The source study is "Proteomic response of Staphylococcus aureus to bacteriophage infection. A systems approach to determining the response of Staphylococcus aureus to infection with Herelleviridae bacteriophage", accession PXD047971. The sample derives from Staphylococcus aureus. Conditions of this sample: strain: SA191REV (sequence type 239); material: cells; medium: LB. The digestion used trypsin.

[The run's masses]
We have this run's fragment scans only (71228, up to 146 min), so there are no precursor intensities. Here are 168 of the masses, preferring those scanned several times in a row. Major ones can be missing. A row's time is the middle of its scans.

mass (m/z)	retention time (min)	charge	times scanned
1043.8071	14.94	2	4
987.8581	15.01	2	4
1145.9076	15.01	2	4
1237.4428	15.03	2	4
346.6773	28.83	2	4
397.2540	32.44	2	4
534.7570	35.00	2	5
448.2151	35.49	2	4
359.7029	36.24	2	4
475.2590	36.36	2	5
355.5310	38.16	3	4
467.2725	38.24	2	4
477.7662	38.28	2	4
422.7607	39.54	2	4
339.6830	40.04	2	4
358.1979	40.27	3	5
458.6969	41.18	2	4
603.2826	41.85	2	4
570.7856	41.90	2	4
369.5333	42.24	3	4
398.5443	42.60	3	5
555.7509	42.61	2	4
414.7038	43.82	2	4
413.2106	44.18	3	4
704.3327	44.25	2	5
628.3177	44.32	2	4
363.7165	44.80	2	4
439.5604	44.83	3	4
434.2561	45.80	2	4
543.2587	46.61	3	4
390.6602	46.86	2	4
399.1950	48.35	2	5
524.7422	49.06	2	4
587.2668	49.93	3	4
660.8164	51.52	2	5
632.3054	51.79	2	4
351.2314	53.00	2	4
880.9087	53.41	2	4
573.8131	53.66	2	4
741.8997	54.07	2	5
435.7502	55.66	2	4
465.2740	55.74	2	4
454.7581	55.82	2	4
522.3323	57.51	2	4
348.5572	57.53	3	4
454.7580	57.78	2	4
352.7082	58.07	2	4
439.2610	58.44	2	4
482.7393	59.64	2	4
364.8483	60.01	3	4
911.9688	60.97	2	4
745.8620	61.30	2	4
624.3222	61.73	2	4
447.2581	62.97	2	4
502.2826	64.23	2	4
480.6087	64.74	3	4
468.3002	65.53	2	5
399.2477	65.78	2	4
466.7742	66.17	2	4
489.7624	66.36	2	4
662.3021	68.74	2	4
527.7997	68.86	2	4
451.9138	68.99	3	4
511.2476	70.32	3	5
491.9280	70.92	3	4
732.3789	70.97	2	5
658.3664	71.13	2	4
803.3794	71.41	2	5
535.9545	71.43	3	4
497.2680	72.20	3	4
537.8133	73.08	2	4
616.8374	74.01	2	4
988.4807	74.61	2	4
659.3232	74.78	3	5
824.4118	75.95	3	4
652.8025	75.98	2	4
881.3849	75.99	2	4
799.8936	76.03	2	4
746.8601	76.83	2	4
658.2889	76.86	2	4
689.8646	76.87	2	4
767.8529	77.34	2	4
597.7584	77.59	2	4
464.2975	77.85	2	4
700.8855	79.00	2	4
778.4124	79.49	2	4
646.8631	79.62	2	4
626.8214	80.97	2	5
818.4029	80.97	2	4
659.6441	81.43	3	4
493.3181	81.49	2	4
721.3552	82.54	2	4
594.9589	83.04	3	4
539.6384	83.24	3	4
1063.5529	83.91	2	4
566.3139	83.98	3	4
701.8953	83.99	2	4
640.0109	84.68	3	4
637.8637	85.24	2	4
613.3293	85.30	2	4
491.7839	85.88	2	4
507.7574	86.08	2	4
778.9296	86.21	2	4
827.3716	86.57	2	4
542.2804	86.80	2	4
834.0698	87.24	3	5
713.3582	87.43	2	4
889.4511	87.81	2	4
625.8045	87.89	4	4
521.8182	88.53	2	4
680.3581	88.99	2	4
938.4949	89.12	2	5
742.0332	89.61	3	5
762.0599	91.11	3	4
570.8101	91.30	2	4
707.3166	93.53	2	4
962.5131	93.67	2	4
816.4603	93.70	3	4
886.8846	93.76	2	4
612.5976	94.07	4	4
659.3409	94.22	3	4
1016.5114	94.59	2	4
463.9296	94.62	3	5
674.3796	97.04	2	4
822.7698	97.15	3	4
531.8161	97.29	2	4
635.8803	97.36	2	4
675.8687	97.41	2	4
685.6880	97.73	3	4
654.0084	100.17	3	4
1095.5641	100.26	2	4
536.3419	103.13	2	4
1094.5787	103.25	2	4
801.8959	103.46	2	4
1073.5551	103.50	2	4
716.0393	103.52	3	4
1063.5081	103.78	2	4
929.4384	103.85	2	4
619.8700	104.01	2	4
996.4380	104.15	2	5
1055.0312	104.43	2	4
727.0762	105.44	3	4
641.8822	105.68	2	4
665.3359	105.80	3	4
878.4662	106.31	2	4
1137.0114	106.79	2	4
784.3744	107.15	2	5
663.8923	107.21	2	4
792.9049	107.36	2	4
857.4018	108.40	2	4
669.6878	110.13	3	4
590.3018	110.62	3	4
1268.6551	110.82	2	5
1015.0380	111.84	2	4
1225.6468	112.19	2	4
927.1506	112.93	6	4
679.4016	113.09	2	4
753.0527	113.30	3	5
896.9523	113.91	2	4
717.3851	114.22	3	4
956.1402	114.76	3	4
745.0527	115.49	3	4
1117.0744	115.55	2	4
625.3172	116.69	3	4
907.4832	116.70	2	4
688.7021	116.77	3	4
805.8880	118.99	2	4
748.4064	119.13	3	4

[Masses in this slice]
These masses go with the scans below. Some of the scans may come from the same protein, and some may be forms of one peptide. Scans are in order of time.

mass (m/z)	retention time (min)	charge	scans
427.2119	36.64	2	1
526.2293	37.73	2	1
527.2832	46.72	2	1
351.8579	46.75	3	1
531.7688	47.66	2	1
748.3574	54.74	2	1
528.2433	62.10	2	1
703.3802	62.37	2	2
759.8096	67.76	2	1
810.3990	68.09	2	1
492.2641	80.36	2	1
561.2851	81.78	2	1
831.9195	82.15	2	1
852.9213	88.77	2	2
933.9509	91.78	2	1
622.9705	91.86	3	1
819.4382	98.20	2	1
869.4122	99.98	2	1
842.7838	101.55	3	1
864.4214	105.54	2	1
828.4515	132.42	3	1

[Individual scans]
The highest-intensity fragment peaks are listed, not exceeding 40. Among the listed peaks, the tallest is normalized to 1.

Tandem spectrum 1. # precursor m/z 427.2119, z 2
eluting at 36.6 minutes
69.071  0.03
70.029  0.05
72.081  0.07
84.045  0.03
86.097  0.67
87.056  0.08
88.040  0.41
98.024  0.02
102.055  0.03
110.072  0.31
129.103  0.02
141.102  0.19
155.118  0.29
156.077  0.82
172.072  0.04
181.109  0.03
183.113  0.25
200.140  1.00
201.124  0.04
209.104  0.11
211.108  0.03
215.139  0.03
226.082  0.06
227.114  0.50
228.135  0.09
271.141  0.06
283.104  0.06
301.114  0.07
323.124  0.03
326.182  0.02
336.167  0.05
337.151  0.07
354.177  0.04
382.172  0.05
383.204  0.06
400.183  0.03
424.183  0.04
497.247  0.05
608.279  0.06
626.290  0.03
Putative peptide: LNENHLN
ID confidence: 98%
Other candidates: none
Protein: SulP family inorganic anion transporter (EIH03_05065, A0AB37XTH9)
Annotated peaks: 383.204 y3 | 497.247 y4 | 626.290 y5 | 228.135 b2 | 608.279 b5 | 211.108 b2-NH3 | 200.140 a2 | 84.045 E-H2O immonium | 86.097 L/I immonium | 87.056 N immonium | 102.055 E immonium | 110.072 H immonium

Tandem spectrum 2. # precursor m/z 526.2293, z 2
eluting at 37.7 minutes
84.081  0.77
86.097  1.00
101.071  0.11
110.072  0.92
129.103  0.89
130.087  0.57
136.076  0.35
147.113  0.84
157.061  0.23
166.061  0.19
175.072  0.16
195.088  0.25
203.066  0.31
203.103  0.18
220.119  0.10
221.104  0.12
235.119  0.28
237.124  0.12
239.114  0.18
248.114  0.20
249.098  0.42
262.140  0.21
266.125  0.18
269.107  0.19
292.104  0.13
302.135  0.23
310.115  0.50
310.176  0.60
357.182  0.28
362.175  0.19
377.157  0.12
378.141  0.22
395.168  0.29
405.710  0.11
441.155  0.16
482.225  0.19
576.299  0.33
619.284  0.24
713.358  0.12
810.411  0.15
Putative peptide: SDVMHGDYK
ID confidence: 99%
Other candidates: none
Protein: Lipoteichoic acid synthase (ltaS, Q99VQ4)
Annotated peaks: 147.113 y1 | 310.176 y2 | 482.225 y4 | 619.284 y5 | 203.066 b2 | 302.135 b3 | 129.103 y1-H2O | 130.087 y1-NH3 | 175.072 a2 | 310.115 int HGD | 441.155 int MHGD | 84.081 K-NH3 immonium | 110.072 H immonium | 136.076 Y immonium

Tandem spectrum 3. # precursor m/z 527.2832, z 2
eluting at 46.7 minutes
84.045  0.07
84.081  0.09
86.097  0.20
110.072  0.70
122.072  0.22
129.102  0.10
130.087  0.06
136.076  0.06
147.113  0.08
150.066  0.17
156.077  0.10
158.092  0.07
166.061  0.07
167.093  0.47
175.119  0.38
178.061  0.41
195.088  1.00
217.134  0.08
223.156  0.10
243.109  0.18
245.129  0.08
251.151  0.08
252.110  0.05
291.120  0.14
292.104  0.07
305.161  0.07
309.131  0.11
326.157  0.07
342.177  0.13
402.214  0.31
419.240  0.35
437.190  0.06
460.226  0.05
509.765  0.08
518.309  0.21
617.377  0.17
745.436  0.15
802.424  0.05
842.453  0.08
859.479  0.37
Putative peptide: GHNQVVPFR
ID confidence: 99%
Other candidates: none
Protein: Lipoteichoic acid synthase (ltaS, Q99VQ4)
Annotated peaks: 175.119 y1 | 419.240 y3 | 518.309 y4 | 617.377 y5 | 745.436 y6 | 859.479 y7 | 195.088 b2 | 309.131 b3 | 437.190 b4 | 158.092 y1-NH3 | 305.161 y2-NH3 | 402.214 y3-NH3 | 842.453 y7-NH3 | 291.120 b3-H2O | 292.104 b3-NH3 | 167.093 a2 | 217.134 int PF-CO | 243.109 int NQ | 245.129 int PF | 252.110 int HN | 342.177 int NQV | 84.045 Q-NH3 immonium | 110.072 H immonium

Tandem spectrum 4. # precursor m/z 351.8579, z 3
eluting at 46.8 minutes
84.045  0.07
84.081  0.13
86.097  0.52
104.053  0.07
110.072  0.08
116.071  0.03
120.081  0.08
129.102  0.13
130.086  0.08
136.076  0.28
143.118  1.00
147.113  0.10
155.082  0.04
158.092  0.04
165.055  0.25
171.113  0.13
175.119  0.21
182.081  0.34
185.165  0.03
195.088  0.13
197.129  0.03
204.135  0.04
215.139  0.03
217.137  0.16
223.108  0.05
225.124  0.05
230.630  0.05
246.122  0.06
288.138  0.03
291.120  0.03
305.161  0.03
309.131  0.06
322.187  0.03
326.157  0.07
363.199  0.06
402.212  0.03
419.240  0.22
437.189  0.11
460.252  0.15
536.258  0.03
The same neutral mass as scan 3, in a different charge state and at about the same time. Recurring here: scan 3's b2, b3, b4, y1 and y3.
Putative peptide: GHNQVVPFR
ID confidence: 99%
Other candidates: none
Protein: Lipoteichoic acid synthase (ltaS, Q99VQ4)
Annotated peaks: 175.119 y1 | 322.187 y2 | 419.240 y3 | 195.088 b2 | 309.131 b3 | 437.189 b4 | 536.258 b5 | 158.092 y1-NH3 | 305.161 y2-NH3 | 402.212 y3-NH3 | 291.120 b3-H2O | 84.045 Q-NH3 immonium | 110.072 H immonium | 120.081 F immonium

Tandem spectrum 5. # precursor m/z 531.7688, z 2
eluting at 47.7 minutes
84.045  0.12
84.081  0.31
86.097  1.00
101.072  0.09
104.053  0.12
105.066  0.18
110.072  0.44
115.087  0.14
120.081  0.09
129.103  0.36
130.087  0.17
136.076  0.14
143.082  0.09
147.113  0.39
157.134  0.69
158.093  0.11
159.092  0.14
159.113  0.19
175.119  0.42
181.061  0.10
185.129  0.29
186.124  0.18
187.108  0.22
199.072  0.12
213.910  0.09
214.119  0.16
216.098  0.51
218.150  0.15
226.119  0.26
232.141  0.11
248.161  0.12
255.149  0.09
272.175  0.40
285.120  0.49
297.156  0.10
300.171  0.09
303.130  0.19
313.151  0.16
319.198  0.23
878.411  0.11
Putative peptide: ALASEDDLTK
ID confidence: 90%
Other candidates: none
Protein: Lipoteichoic acid synthase (ltaS, Q99VQ4)
Annotated peaks: 147.113 y1 | 248.161 y2 | 878.411 y8 | 185.129 b2 | 129.103 y1-H2O | 130.087 y1-NH3 | 157.134 a2 | 84.045 E-H2O immonium | 84.081 K-NH3 immonium | 86.097 L/I immonium

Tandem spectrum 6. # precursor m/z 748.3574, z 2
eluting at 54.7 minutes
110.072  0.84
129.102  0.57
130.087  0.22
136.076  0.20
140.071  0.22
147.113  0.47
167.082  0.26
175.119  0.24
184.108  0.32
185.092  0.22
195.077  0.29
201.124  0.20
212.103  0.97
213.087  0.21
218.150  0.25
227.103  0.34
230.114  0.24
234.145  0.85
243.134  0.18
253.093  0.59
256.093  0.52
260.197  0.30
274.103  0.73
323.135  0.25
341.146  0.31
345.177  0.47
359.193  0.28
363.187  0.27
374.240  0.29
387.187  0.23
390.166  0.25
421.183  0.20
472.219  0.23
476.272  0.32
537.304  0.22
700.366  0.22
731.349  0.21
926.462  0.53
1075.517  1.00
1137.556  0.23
Putative peptide: QTEPNPEYYGVAK
ID confidence: 99%
Other candidates: none
Protein: Lipoteichoic acid synthase (ltaS, Q99VQ4)
Annotated peaks: 147.113 y1 | 218.150 y2 | 374.240 y4 | 537.304 y5 | 700.366 y6 | 926.462 y8 | 1137.556 y10 | 230.114 b2 | 129.102 y1-H2O | 130.087 y1-NH3 | 201.124 y2-NH3 | 212.103 b2-H2O | 213.087 b2-NH3 | 341.146 b3-H2O | 390.166 int PEY | 136.076 Y immonium

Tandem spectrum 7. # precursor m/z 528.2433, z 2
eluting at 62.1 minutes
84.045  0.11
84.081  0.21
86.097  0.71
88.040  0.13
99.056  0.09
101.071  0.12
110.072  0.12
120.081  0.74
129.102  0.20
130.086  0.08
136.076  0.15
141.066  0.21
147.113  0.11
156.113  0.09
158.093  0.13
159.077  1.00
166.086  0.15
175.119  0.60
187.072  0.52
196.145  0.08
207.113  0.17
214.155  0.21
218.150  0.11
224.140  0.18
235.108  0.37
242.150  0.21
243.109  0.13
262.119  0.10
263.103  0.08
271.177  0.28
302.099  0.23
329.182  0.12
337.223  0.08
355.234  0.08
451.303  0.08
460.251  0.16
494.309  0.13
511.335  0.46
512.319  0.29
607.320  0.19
Putative peptide: DADFFNQAK
ID confidence: 99%
Other candidates: none
Protein: VOC family protein (G0Z31_10010, A0AAP6WTM3)
Annotated peaks: 147.113 y1 | 218.150 y2 | 460.251 y4 | 607.320 y5 | 187.072 b2 | 302.099 b3 | 129.102 y1-H2O | 130.086 y1-NH3 | 329.182 y3-NH3 | 88.040 a1 | 159.077 a2 | 84.045 Q-NH3 immonium | 84.081 K-NH3 immonium | 101.071 Q immonium | 120.081 F immonium

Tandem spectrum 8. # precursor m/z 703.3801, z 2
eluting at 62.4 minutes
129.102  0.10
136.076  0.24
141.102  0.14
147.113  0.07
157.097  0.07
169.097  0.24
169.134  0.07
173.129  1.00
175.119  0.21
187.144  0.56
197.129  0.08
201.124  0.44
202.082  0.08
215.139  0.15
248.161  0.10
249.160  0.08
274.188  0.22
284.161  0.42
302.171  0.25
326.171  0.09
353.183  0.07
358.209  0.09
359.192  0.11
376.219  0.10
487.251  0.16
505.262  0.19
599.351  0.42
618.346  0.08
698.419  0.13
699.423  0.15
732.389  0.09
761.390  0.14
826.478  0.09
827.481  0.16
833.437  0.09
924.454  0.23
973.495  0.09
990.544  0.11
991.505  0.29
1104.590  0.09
Putative peptide: SITLGTTNIEQTK
ID confidence: 99%
Other candidates: none
Protein: VOC family protein (G0Z31_10010, A0AAP6WTM3)
Annotated peaks: 147.113 y1 | 248.161 y2 | 376.219 y3 | 505.262 y4 | 618.346 y5 | 732.389 y6 | 833.437 y7 | 991.505 y9 | 1104.590 y10 | 201.124 b2 | 302.171 b3 | 129.102 y1-H2O | 358.209 y3-H2O | 359.192 y3-NH3 | 487.251 y4-H2O | 973.495 y9-H2O | 284.161 b3-H2O | 173.129 a2 | 187.144 int IT-CO | 197.129 int IT-H2O | 215.139 int IT

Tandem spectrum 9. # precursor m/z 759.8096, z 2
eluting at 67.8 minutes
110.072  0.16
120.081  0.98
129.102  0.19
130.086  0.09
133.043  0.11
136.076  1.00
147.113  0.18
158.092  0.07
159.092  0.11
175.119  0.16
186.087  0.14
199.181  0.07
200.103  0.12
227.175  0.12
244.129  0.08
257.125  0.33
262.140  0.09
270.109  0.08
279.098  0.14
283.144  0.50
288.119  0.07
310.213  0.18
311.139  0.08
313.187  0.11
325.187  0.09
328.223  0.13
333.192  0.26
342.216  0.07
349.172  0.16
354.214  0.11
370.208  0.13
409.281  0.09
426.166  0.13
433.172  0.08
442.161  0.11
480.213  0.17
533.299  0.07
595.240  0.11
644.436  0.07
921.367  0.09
Putative peptide: FYDATYYDMSDK
ID confidence: 99%
Other candidates: none
Protein: Lipoteichoic acid synthase (ltaS, Q99VQ4)
Annotated peaks: 147.113 y1 | 262.140 y2 | 349.172 y3 | 480.213 y4 | 595.240 y5 | 921.367 y7 | 311.139 b2 | 426.166 b3 | 129.102 y1-H2O | 130.086 y1-NH3 | 244.129 y2-H2O | 283.144 a2 | 270.109 int DAT-H2O | 279.098 int YD | 288.119 int DAT | 442.161 int YYD | 120.081 F immonium | 136.076 Y immonium

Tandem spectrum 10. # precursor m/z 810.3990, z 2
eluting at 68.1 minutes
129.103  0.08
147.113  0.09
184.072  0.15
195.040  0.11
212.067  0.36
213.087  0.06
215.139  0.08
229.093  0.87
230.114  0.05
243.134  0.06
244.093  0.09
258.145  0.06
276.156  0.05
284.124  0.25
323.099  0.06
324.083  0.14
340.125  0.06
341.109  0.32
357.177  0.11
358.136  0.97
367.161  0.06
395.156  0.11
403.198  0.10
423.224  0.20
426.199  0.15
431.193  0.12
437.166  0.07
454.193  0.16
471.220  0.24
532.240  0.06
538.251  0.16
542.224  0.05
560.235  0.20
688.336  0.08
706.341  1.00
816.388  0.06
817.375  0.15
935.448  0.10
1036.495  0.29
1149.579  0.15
Putative peptide: NNELITTQPADFEK
ID confidence: 99%
Other candidates: none
Protein: Lipoteichoic acid synthase (ltaS, Q99VQ4)
Annotated peaks: 147.113 y1 | 276.156 y2 | 423.224 y3 | 538.251 y4 | 706.341 y6 | 935.448 y8 | 1036.495 y9 | 1149.579 y10 | 229.093 b2 | 358.136 b3 | 471.220 b4 | 129.103 y1-H2O | 258.145 y2-H2O | 688.336 y6-H2O | 816.388 y7-H2O | 817.375 y7-NH3 | 212.067 b2-NH3 | 340.125 b3-H2O | 341.109 b3-NH3 | 454.193 b4-NH3 | 215.139 int IT | 230.114 int TQ | 243.134 int EL | 244.093 int NE | 284.124 int PAD | 357.177 int NEL | 431.193 int PADF | 560.235 int PADFE

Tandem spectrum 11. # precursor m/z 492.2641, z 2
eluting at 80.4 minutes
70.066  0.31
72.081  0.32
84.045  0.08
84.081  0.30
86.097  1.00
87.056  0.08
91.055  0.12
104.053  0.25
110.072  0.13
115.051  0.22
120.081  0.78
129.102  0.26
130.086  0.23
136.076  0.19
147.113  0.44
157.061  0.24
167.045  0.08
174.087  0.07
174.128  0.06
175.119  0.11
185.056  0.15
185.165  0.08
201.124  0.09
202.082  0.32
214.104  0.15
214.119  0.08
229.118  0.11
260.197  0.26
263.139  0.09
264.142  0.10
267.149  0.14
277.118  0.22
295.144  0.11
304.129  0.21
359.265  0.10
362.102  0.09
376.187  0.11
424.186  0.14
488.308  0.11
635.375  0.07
Putative peptide: SNFFEVIK
ID confidence: 99%
Other candidates: none
Protein: Prephenate dehydratase (pheA, A0A0E7Y8C1)
Annotated peaks: 147.113 y1 | 260.197 y2 | 359.265 y3 | 488.308 y4 | 635.375 y5 | 202.082 b2 | 129.102 y1-H2O | 130.086 y1-NH3 | 185.056 b2-NH3 | 174.087 a2 | 201.124 int EV-CO | 229.118 int EV | 267.149 int FF-CO | 277.118 int FE | 295.144 int FF | 376.187 int FEV | 424.186 int FFE | 72.081 V immonium | 84.045 E-H2O immonium | 84.081 K-NH3 immonium | 86.097 L/I immonium | 87.056 N immonium | 120.081 F immonium

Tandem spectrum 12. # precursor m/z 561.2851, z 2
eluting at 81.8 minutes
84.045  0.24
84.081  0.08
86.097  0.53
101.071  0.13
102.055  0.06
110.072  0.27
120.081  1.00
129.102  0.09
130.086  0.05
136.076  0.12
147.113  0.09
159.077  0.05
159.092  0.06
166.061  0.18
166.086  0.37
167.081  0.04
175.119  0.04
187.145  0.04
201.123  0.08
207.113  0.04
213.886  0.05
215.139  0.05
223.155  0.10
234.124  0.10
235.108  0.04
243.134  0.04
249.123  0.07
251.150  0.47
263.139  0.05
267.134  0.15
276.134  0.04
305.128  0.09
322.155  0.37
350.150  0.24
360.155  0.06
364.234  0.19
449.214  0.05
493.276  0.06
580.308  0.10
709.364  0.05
Putative peptide: IHLESFQTF
ID confidence: 99%
Other candidates: none
Protein: Lipoteichoic acid synthase (ltaS, Q99VQ4)
Annotated peaks: 166.086 y1 | 267.134 y2 | 251.150 b2 | 364.234 b3 | 493.276 b4 | 580.308 b5 | 249.123 y2-H2O | 709.364 b6-H2O | 223.155 a2 | 207.113 int SF-CO | 215.139 int LE-CO | 235.108 int SF | 243.134 int LE | 276.134 int FQ | 84.045 E-H2O immonium | 86.097 L/I immonium | 101.071 Q immonium | 102.055 E immonium | 110.072 H immonium | 120.081 F immonium

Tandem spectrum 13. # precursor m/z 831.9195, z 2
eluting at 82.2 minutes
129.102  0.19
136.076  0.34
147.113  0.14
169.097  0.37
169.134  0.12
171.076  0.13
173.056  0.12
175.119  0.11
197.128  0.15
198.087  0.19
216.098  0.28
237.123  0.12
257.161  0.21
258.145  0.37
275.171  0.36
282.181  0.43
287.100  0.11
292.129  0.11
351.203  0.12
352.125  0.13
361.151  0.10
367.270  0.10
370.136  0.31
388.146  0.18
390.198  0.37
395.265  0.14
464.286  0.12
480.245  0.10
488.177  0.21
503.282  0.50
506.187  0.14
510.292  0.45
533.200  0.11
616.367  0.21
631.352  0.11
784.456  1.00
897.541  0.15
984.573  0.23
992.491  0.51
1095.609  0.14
Putative peptide: GDNTYQSLPAILDQK
ID confidence: 99%
Other candidates: none
Protein: Lipoteichoic acid synthase (ltaS, Q99VQ4)
Annotated peaks: 147.113 y1 | 275.171 y2 | 390.198 y3 | 503.282 y4 | 616.367 y5 | 784.456 y7 | 897.541 y8 | 984.573 y9 | 173.056 b2 | 287.100 b3 | 388.146 b4 | 129.102 y1-H2O | 257.161 y2-H2O | 258.145 y2-NH3 | 1095.609 y10-NH3 | 370.136 b4-H2O | 533.200 b5-H2O | 169.097 int PA | 198.087 int NT-H2O | 216.098 int NT | 282.181 int LPA | 292.129 int YQ | 395.265 int LPAI | 510.292 int PAILD | 136.076 Y immonium

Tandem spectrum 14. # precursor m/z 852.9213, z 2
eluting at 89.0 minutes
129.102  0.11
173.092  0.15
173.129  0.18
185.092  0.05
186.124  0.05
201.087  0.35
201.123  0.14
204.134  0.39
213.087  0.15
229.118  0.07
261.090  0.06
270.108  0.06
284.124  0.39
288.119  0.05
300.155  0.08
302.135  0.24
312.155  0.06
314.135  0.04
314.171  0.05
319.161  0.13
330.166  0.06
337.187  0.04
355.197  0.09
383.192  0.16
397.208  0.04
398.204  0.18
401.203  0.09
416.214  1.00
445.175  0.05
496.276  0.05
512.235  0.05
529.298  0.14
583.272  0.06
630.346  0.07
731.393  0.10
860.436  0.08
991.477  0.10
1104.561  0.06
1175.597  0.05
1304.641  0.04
Putative peptide: unassigned

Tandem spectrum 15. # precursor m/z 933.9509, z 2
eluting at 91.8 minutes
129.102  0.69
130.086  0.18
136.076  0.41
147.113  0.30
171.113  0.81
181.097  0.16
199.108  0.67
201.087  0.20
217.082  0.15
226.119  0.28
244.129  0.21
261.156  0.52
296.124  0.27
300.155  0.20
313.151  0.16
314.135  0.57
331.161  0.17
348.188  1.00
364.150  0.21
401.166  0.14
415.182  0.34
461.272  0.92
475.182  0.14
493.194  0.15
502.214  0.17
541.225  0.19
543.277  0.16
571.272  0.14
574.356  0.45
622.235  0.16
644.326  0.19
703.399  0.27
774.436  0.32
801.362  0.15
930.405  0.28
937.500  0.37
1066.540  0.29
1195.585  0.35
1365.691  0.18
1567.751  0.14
Putative peptide: TPTDSGLEEYAEILSNK
ID confidence: 99%
Other candidates: none
Protein: VOC family protein (G0Z31_10010, A0AAP6WTM3)
Annotated peaks: 147.113 y1 | 261.156 y2 | 348.188 y3 | 461.272 y4 | 574.356 y5 | 703.399 y6 | 774.436 y7 | 937.500 y8 | 1066.540 y9 | 1195.585 y10 | 1365.691 y12 | 1567.751 y14 | 199.108 b2 | 300.155 b3 | 415.182 b4 | 502.214 b5 | 801.362 b8 | 930.405 b9 | 129.102 y1-H2O | 130.086 y1-NH3 | 244.129 y2-NH3 | 331.161 y3-NH3 | 181.097 b2-H2O | 541.225 b6-H2O | 171.113 a2 | 201.087 int AE | 217.082 int TD | 296.124 int PTD-H2O | 314.135 int PTD | 364.150 int EYA | 401.166 int PTDS | 493.194 int EEYA | 571.272 int PTDSGL | 136.076 Y immonium

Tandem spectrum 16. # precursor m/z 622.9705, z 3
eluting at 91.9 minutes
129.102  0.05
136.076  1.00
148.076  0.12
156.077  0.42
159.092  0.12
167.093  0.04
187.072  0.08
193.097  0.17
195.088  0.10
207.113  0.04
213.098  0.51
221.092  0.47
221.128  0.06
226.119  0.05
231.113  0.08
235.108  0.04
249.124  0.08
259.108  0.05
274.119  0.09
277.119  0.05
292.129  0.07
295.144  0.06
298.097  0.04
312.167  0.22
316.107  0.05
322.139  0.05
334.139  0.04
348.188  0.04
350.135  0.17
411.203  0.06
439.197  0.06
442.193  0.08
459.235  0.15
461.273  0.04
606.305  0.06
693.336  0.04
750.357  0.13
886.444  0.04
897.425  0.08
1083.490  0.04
Putative peptide: TPTDSGLEEYAEILSNK
ID confidence: 60%
Other candidates: something unlisted - 40%
Protein: VOC family protein (G0Z31_10010, A0AAP6WTM3), if the peptide is right
Annotated peaks: 348.188 y3 | 461.273 y4 | 129.102 y1-H2O | 136.076 Y immonium

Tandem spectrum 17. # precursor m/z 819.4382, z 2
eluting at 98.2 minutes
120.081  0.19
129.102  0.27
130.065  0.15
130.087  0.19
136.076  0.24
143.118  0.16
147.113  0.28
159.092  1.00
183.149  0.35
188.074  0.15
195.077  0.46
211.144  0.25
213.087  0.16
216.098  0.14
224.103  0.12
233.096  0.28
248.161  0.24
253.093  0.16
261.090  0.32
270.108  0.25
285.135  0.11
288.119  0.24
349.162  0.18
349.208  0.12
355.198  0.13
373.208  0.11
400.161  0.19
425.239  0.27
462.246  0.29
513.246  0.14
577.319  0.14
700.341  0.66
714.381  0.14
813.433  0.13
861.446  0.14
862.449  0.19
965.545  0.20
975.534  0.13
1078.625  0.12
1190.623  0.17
Putative peptide: not identified

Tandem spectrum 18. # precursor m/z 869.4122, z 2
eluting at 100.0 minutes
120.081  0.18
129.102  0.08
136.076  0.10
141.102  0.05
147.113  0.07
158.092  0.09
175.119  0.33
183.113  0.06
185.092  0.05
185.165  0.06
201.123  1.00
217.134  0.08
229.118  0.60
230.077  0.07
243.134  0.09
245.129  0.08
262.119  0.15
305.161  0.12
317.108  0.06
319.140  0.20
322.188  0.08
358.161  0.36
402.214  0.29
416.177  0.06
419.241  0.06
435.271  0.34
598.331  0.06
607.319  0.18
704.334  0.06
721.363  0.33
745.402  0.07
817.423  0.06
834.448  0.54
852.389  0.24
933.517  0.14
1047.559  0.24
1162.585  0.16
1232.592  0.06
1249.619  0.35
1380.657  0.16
Putative peptide: DLEMSDNVLNGDLFR
ID confidence: 99%
Other candidates: none
Protein: Lipoteichoic acid synthase (ltaS, Q99VQ4)
Annotated peaks: 175.119 y1 | 322.188 y2 | 435.271 y3 | 607.319 y5 | 721.363 y6 | 834.448 y7 | 933.517 y8 | 1047.559 y9 | 1162.585 y10 | 1249.619 y11 | 1380.657 y12 | 229.118 b2 | 358.161 b3 | 158.092 y1-NH3 | 305.161 y2-NH3 | 704.334 y6-NH3 | 817.423 y7-NH3 | 1232.592 y11-NH3 | 201.123 a2 | 230.077 int DN | 243.134 int LE | 317.108 int SDN | 416.177 int SDNV | 120.081 F immonium

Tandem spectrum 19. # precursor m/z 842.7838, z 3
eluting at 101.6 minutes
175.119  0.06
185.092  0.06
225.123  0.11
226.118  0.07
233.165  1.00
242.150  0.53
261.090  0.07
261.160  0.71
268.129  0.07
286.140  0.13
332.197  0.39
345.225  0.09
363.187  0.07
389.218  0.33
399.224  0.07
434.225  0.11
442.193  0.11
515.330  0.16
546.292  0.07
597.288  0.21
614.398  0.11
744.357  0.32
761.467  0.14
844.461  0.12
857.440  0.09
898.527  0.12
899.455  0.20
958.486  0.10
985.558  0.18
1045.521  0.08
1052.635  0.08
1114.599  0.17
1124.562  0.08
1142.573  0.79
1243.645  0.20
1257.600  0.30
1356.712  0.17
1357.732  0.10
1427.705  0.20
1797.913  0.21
Putative peptide: LQFIQVPSEQLEESHFVGIGLR
ID confidence: 99%
Other candidates: none
Protein: VOC family protein (G0Z31_10010, A0AAP6WTM3)
Annotated peaks: 175.119 y1 | 345.225 y3 | 515.330 y5 | 614.398 y6 | 761.467 y7 | 898.527 y8 | 985.558 y9 | 1114.599 y10 | 1243.645 y11 | 1797.913 y16 | 899.455 y16++ | 242.150 b2 | 389.218 b3 | 225.123 b2-NH3 | 442.193 int PSEQ

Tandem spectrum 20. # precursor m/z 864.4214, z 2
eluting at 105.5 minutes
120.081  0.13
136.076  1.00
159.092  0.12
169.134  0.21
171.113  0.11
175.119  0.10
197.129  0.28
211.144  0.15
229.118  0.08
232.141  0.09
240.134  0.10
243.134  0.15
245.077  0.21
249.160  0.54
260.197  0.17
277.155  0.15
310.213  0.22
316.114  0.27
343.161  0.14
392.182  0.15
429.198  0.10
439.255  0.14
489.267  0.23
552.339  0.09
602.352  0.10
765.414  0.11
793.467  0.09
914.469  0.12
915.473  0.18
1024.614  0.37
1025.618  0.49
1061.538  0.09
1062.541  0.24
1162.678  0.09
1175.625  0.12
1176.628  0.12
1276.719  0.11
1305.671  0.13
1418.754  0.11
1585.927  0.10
Putative peptide: YLDEALEEYINDLK
ID confidence: 90%
Other candidates: none
Protein: Lipoteichoic acid synthase (ltaS, Q99VQ4)
Annotated peaks: 260.197 y2 | 489.267 y4 | 602.352 y5 | 765.414 y6 | 277.155 b2 | 392.182 b3 | 249.160 a2 | 316.114 int DEA | 343.161 int IND | 429.198 int LDEA | 136.076 Y immonium
Probably co-isolated: IPVLEIFGPTIQGEGR, 2+, precursor 863.48. Ions: 175.119 y1 | 211.144 b2 | 232.141 y2 | 310.213 b3 | 552.339 b5 | 914.469 y9 | 1061.538 y10

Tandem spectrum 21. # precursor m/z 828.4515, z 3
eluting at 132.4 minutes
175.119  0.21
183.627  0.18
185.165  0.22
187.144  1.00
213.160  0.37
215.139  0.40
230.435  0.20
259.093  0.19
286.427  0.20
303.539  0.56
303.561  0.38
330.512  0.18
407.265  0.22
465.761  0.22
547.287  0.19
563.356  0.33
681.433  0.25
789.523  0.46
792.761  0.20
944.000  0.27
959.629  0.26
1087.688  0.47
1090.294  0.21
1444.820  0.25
Putative peptide: no reliable match

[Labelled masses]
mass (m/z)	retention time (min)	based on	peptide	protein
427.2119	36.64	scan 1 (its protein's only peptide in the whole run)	LNENHLN	SulP family inorganic anion transporter (A0AB37XTH9) (rests on one peptide)
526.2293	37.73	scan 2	SDVMHGDYK	ltaS
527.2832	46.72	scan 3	GHNQVVPFR	ltaS
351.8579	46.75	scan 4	GHNQVVPFR	ltaS
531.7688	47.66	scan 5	ALASEDDLTK	ltaS
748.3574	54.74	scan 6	QTEPNPEYYGVAK	ltaS
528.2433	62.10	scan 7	DADFFNQAK	VOC family protein (A0AAP6WTM3)
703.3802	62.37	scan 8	SITLGTTNIEQTK	VOC family protein (A0AAP6WTM3)
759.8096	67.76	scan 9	FYDATYYDMSDK	ltaS
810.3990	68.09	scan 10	NNELITTQPADFEK	ltaS
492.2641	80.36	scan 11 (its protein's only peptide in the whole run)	SNFFEVIK	pheA (rests on one peptide)
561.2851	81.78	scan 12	IHLESFQTF	ltaS
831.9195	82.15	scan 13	GDNTYQSLPAILDQK	ltaS
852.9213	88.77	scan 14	unlabelled	-
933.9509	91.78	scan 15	TPTDSGLEEYAEILSNK	VOC family protein (A0AAP6WTM3)
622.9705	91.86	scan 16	TPTDSGLEEYAEILSNK (uncertain)	VOC family protein (A0AAP6WTM3), if the peptide is right
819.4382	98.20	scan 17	unlabelled	-
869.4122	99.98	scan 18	DLEMSDNVLNGDLFR	ltaS
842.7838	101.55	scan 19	LQFIQVPSEQLEESHFVGIGLR	VOC family protein (A0AAP6WTM3)
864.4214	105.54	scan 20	YLDEALEEYINDLK	ltaS
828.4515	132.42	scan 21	unlabelled	-

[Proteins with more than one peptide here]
- Scans 2, 3, 4, 5, 6, 9, 10, 12, 13, 18 and 20: 10 peptides of Lipoteichoic acid synthase (ltaS, Q99VQ4). These scans cover residues 215-224, 233-245, 252-260, 324-338, 343-351, 368-379, 447-460, 555-563, 584-597 and 605-619 of its 646 residues.
- Scans 7, 8, 15 and 19: 4 peptides of VOC family protein (G0Z31_10010, A0AAP6WTM3). These scans cover residues 6-18, 50-88 and 224-232 of its 269 residues. Scan 16 may belong here too.